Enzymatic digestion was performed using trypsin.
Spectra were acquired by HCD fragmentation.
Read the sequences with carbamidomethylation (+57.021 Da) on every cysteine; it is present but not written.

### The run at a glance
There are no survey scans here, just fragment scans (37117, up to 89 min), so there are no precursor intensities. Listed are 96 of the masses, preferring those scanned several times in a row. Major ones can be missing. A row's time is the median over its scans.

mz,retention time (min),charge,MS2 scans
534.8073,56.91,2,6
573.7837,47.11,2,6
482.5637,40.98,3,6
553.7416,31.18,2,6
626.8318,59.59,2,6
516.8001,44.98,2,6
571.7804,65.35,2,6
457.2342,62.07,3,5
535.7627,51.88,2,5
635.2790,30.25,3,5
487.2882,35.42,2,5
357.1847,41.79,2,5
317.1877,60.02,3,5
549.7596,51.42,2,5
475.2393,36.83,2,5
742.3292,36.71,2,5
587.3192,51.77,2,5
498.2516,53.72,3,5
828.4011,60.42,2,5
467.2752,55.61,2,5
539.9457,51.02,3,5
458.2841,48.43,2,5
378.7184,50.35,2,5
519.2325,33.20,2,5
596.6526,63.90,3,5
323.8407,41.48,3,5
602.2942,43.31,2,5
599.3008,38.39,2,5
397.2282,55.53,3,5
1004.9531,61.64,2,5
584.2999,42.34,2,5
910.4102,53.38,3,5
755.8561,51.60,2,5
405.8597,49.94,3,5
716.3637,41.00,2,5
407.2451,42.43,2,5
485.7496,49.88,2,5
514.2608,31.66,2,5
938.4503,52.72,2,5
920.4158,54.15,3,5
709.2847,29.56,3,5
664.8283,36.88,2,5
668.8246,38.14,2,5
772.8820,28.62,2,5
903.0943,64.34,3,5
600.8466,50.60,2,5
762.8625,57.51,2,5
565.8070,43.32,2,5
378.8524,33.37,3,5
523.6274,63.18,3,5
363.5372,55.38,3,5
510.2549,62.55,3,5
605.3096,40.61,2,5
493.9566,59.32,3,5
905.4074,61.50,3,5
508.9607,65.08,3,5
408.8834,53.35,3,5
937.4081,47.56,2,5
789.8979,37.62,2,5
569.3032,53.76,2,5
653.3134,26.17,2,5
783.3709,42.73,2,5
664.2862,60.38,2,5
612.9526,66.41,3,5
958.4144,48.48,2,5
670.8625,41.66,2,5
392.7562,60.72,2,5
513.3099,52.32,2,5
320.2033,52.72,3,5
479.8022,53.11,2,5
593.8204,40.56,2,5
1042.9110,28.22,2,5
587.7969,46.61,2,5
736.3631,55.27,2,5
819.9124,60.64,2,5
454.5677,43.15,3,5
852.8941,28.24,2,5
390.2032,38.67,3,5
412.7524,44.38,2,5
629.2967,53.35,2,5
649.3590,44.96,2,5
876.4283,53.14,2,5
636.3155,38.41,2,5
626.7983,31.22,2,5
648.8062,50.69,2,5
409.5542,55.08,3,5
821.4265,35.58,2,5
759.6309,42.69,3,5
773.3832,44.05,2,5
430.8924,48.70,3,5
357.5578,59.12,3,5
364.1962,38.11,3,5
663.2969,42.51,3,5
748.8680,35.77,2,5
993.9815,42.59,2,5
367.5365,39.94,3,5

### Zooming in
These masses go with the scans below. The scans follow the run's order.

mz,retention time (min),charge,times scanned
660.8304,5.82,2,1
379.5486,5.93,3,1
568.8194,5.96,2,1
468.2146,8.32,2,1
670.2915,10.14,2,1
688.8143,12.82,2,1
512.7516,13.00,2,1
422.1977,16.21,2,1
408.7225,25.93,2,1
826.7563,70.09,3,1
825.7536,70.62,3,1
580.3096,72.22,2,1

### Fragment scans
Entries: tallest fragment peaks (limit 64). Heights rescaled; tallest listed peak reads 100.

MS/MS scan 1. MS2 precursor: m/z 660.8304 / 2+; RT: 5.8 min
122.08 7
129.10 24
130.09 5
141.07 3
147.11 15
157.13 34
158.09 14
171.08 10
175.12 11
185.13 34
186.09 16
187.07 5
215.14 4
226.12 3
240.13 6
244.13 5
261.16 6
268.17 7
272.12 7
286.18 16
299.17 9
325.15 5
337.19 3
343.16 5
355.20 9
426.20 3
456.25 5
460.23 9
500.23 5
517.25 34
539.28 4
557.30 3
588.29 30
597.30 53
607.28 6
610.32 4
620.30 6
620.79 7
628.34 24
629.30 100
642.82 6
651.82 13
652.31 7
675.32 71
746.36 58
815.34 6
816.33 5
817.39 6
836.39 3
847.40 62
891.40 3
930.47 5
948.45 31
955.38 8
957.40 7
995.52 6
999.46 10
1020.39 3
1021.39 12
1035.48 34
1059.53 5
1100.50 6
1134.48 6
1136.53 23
Explained peaks: [(157.13, "a2"), (158.09, "y1-NH3"), (175.12, "y1"), (185.13, "b2"), (186.09, "internal AGG"), (215.14, "internal LT"), (268.17, "b3-H2O"), (286.18, "b3"), (355.20, "b4-H2O"), (456.25, "b5-H2O"), (460.23, "y4"), (517.25, "y5"), (588.29, "y6"), (651.82, "parent-H2O 2+"), (675.32, "y7"), (746.36, "y8"), (847.40, "y9"), (948.45, "y10"), (1035.48, "y11"), (1136.53, "y12")]
Rank 1: ALTSTTASAGGNNR - confident

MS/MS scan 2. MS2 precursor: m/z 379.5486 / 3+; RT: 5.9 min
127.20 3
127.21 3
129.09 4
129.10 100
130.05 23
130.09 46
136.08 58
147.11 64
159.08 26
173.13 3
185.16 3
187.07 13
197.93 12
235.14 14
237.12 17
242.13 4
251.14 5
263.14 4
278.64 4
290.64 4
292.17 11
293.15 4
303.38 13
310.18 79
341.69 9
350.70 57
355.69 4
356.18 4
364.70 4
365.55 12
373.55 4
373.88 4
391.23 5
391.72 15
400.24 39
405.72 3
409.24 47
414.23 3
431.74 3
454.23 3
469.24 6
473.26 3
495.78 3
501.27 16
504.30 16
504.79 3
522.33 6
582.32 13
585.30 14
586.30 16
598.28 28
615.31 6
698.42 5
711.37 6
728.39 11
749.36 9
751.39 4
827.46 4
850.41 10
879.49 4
Explained peaks: [(129.10, "y1-H2O"), (130.05, "b1"), (130.09, "y1-NH3"), (136.08, "Imm-Y"), (147.11, "y1"), (242.13, "b4-H2O 2+"), (251.14, "b4 2+"), (292.17, "y2-H2O"), (293.15, "y2-NH3"), (310.18, "y2"), (355.69, "b6-H2O 2+"), (356.18, "b6-NH3 2+"), (364.70, "b6 2+"), (373.55, "parent-H2O 3+"), (373.88, "parent-NH3 3+"), (391.23, "y3-H2O"), (405.72, "b7-NH3 2+"), (409.24, "y3"), (414.23, "b7 2+"), (431.74, "y7-NH3 2+"), (495.78, "y8-NH3 2+"), (501.27, "b4"), (504.30, "y8 2+"), (522.33, "y4"), (598.28, "b5-NH3"), (615.31, "b5"), (711.37, "b6-NH3"), (728.39, "b6"), (751.39, "y6"), (827.46, "b7"), (879.49, "y7")]
Rank 1: (ac)-SKKDNLVYK - confident

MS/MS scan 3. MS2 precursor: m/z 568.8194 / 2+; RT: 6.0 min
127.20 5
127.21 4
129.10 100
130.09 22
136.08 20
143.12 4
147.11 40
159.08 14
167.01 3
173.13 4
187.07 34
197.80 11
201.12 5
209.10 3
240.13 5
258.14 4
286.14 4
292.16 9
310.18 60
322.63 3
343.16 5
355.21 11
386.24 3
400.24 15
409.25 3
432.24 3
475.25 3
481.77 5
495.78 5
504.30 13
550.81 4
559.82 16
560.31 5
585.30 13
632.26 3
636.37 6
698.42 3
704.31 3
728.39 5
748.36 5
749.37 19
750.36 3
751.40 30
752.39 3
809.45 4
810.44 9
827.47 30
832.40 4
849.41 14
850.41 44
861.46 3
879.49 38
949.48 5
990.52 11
The same neutral mass as scan 2, in a different charge state and at about the same time. Recurring here: scan 2's b6, b7, y1, y2, y3, y6, y7 and y8 2+.
Explained peaks: [(129.10, "y1-H2O"), (130.09, "y1-NH3"), (136.08, "Imm-Y"), (147.11, "y1"), (240.13, "b2-H2O"), (258.14, "b2"), (292.16, "y2-H2O"), (310.18, "y2"), (343.16, "internal DNL"), (386.24, "b3"), (409.25, "y3"), (495.78, "y8-NH3 2+"), (504.30, "y8 2+"), (559.82, "parent-H2O 2+"), (560.31, "parent-NH3 2+"), (636.37, "y5"), (728.39, "b6"), (751.40, "y6"), (809.45, "b7-H2O"), (810.44, "b7-NH3"), (827.47, "b7"), (879.49, "y7"), (990.52, "b8")]
Rank 1: (ac)-SKKDNLVYK - confident
Further peaks fit a co-eluting peptide: DAVTYTEHAK (2+), giving b2 187.07, b3 286.14, y3 355.21, y5 585.30, y6 748.36, y7 849.41

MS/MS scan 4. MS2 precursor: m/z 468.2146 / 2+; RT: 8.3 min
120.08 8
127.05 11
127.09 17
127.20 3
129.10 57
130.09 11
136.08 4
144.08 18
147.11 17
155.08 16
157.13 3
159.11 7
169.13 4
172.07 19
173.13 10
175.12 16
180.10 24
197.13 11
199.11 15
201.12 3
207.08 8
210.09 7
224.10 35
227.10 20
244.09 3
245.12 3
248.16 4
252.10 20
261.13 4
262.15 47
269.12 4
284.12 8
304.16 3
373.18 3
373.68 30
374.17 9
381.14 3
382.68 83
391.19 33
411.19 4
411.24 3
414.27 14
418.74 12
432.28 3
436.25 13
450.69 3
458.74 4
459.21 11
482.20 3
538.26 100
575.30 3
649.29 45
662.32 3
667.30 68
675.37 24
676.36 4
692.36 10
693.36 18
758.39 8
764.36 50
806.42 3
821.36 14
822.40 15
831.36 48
Explained peaks: [(120.08, "Imm-F"), (127.09, "internal GP-CO"), (144.08, "a2"), (155.08, "internal GP"), (172.07, "b2"), (175.12, "y1"), (199.11, "internal PE-CO"), (227.10, "internal PE"), (245.12, "y2-NH3"), (252.10, "b3-NH3"), (262.15, "y2"), (269.12, "b3"), (284.12, "internal GPE"), (373.18, "y3-H2O"), (373.68, "y6-H2O 2+"), (374.17, "internal PEF"), (381.14, "b4-NH3"), (382.68, "y6 2+"), (391.19, "y3"), (459.21, "parent-H2O 2+"), (538.26, "y4"), (649.29, "y5-H2O"), (667.30, "y5"), (764.36, "y6")]
Rank 1: NGPEFESR - confident

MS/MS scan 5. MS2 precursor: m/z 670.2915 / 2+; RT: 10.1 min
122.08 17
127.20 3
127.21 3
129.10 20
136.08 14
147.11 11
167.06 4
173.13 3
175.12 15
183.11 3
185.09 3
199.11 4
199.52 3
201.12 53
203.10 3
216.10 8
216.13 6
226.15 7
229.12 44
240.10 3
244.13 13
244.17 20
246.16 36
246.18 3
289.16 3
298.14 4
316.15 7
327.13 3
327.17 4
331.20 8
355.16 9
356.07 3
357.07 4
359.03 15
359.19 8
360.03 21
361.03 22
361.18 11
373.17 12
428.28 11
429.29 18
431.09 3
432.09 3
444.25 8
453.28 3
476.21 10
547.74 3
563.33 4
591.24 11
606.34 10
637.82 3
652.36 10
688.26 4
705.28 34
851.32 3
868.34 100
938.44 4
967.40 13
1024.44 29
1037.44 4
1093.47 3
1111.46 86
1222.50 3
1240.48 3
Explained peaks: [(136.08, "Imm-Y"), (175.12, "y1"), (201.12, "a2"), (229.12, "b2"), (246.16, "y2"), (298.14, "b3-H2O"), (316.15, "b3"), (355.16, "b4-H2O"), (361.18, "y3"), (373.17, "b4"), (476.21, "y4"), (591.24, "y5"), (688.26, "y6-NH3"), (705.28, "y6"), (851.32, "y7-NH3"), (868.34, "y7"), (1024.44, "y9"), (1111.46, "y10"), (1222.50, "y11-H2O")]
Rank 1: VESGVYNDDDAR - confident

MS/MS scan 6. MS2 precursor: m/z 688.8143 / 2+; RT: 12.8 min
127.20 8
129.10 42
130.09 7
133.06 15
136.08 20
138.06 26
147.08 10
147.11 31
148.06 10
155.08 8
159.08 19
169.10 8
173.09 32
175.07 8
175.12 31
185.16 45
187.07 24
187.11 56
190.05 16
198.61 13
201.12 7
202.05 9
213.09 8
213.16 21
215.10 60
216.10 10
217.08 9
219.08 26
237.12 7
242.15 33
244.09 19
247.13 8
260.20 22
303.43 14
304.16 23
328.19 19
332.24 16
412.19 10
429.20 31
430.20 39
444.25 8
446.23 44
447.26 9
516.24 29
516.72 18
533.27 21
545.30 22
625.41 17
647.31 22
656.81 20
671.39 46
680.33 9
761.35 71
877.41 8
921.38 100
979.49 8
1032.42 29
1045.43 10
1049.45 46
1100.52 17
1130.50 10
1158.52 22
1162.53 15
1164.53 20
Explained peaks: [(175.12, "y1"), (187.11, "a2"), (215.10, "b2"), (328.19, "b3"), (446.23, "y4"), (516.24, "y5-NH3"), (533.27, "y5"), (647.31, "y6"), (761.35, "y7"), (921.38, "y8"), (1032.42, "y9-NH3"), (1049.45, "y9"), (1162.53, "y10")]
Rank 1: DVLQCNNSPSSR - confident

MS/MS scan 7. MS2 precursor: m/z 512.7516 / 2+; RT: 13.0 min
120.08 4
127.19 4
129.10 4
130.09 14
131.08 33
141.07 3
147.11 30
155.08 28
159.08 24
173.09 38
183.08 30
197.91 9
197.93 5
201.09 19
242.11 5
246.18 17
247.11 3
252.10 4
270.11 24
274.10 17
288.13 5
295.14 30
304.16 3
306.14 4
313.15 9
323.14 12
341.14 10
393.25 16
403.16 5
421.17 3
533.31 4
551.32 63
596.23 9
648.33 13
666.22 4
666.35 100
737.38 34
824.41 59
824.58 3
Explained peaks: [(120.08, "Imm-F"), (129.10, "y1-H2O"), (130.09, "y1-NH3"), (131.08, "internal AS-CO"), (141.07, "internal AS-H2O"), (147.11, "y1"), (159.08, "internal AS"), (173.09, "a2"), (183.08, "b2-H2O"), (201.09, "b2"), (246.18, "y2"), (270.11, "b3-H2O"), (274.10, "internal SAD"), (288.13, "internal GTF-H2O"), (306.14, "internal GTF"), (341.14, "b4-H2O"), (393.25, "y3"), (421.17, "internal DGTF"), (533.31, "y5-H2O"), (551.32, "y5"), (648.33, "y6-H2O"), (666.35, "y6"), (737.38, "y7"), (824.41, "y8")]
Rank 1: EASADGTFVK - confident

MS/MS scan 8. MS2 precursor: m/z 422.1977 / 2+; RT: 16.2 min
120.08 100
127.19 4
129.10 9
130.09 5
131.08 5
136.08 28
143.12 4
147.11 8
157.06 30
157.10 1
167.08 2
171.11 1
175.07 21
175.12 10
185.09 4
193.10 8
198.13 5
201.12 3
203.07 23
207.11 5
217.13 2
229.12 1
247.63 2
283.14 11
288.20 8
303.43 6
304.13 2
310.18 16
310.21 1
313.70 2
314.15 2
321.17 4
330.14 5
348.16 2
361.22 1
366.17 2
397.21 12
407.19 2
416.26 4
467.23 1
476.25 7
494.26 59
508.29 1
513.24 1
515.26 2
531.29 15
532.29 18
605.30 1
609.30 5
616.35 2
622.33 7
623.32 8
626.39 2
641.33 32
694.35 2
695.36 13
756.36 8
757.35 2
Explained peaks: [(120.08, "Imm-F"), (129.10, "y1-H2O"), (130.09, "y1-NH3"), (136.08, "Imm-Y"), (147.11, "y1"), (157.10, "internal PS-CO"), (167.08, "internal PS-H2O"), (175.07, "a2"), (185.09, "internal PS"), (203.07, "b2"), (247.63, "y4 2+"), (310.18, "y2"), (321.17, "y5 2+"), (330.14, "internal PSY-H2O"), (348.16, "internal PSY"), (397.21, "y3"), (476.25, "y4-H2O"), (494.26, "y4"), (623.32, "y5-H2O"), (641.33, "y5"), (756.36, "y6")]
Rank 1: SDFPSYK - confident

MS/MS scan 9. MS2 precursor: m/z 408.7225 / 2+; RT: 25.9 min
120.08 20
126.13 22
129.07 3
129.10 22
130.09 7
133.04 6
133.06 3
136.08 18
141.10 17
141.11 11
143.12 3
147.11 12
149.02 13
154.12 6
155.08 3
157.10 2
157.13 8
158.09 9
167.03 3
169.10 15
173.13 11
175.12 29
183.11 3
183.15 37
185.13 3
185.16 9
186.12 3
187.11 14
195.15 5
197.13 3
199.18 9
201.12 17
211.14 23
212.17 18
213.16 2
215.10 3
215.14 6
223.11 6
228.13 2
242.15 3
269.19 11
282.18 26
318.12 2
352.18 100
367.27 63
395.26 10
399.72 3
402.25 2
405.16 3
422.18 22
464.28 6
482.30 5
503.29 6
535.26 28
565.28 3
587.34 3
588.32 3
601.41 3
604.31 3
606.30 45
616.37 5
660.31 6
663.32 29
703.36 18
Explained peaks: [(133.04, "Imm-C(cam)"), (141.10, "internal PA-CO"), (157.13, "internal AI-CO"), (158.09, "y1-NH3"), (169.10, "internal PA"), (173.13, "internal IS-CO"), (175.12, "y1"), (183.11, "internal IS-H2O"), (183.15, "a2"), (185.13, "internal AI"), (201.12, "internal IS"), (211.14, "b2"), (282.18, "b3"), (318.12, "y2-NH3"), (352.18, "y6 2+"), (367.27, "a4"), (395.26, "b4"), (399.72, "parent-H2O 2+"), (405.16, "y3-NH3"), (422.18, "y3"), (464.28, "b5-H2O"), (482.30, "b5"), (535.26, "y4"), (606.30, "y5"), (703.36, "y6")]
Rank 1: LPAISCR - possible; alternatively LPALSCR - possible

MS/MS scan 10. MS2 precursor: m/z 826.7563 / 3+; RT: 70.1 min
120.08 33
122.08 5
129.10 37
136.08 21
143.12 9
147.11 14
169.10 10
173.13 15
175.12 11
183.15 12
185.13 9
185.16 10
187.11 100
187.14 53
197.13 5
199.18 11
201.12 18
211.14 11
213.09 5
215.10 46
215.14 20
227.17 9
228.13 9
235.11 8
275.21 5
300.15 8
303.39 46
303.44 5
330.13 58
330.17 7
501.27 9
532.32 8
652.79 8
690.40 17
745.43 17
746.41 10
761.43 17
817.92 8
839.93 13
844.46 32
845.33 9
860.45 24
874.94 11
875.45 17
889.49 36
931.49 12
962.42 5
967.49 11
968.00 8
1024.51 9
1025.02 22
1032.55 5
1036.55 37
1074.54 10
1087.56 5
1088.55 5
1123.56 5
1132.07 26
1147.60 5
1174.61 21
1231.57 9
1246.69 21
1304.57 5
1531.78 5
Explained peaks: [(120.08, "Imm-F"), (129.10, "y1-H2O"), (147.11, "y1"), (187.11, "a2"), (215.10, "b2"), (275.21, "y2"), (300.15, "internal DAL"), (330.13, "b3"), (745.43, "y7"), (860.45, "y8"), (874.94, "y16 2+"), (931.49, "y17 2+"), (1024.51, "y19 2+"), (1025.02, "y19 2+ 13C"), (1087.56, "y10"), (1174.61, "y11")]
Rank 1: DVDVDALAFDQLSNLN(deam)GDVAQKK as its M+2 isotope - likely

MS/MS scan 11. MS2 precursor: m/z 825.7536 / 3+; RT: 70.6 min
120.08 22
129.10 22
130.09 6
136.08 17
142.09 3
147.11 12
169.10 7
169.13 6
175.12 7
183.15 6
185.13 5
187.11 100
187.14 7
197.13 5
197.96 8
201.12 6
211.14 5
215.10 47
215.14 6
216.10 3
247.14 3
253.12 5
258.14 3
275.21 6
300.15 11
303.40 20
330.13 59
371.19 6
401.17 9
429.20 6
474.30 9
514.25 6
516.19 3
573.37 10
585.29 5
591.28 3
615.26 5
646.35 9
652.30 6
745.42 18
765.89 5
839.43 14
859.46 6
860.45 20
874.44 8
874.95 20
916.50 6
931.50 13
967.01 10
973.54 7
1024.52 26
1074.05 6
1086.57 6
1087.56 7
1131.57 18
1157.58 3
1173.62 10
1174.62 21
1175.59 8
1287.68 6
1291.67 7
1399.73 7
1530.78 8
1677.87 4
Explained peaks: [(120.08, "Imm-F"), (129.10, "y1-H2O"), (130.09, "y1-NH3"), (147.11, "y1"), (185.13, "internal AL"), (187.11, "a2"), (201.12, "internal LS"), (215.10, "b2"), (275.21, "y2"), (300.15, "internal DAL"), (330.13, "b3"), (371.19, "internal DALA"), (401.17, "internal DVDA"), (429.20, "b4"), (474.30, "y4"), (573.37, "y5"), (615.26, "b6"), (745.42, "y7"), (859.46, "y8"), (1173.62, "y11")]
Rank 1: DVDVDALAFDQLSNLNGDVAQKK - confident

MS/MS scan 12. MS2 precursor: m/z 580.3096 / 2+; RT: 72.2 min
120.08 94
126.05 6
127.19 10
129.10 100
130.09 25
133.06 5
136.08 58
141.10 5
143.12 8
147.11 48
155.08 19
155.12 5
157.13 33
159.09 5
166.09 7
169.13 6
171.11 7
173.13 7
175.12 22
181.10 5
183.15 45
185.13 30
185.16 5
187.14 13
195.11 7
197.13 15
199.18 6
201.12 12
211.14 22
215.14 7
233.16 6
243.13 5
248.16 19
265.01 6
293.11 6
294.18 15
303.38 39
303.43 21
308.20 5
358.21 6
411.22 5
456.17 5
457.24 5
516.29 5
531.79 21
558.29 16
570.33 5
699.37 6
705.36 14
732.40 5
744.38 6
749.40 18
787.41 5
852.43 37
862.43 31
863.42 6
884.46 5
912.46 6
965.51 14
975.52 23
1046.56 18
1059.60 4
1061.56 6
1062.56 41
Explained peaks: [(120.08, "Imm-F"), (129.10, "y1-H2O"), (130.09, "y1-NH3"), (136.08, "Imm-Y"), (147.11, "y1"), (195.11, "b2"), (248.16, "y2"), (308.20, "b3"), (358.21, "internal PLF"), (411.22, "y3"), (531.79, "y8 2+"), (558.29, "y4"), (705.36, "y5"), (749.40, "b6"), (852.43, "y6"), (884.46, "a7"), (912.46, "b7"), (965.51, "y7"), (1062.56, "y8")]
Rank 1: PPLFFFYTK - confident

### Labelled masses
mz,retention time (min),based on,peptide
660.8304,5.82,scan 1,ALTSTTASAGGNNR
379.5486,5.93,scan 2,(ac)-SKKDNLVYK
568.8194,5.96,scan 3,(ac)-SKKDNLVYK
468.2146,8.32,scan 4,NGPEFESR
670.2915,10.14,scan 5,VESGVYNDDDAR
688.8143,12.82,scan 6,DVLQCNNSPSSR
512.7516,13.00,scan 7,EASADGTFVK
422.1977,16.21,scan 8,SDFPSYK
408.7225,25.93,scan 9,LPAISCR (I or L uncertain)
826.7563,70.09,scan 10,DVDVDALAFDQLSNLN(deam)GDVAQKK as its M+2 isotope (uncertain)
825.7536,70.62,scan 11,DVDVDALAFDQLSNLNGDVAQKK
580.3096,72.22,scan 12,PPLFFFYTK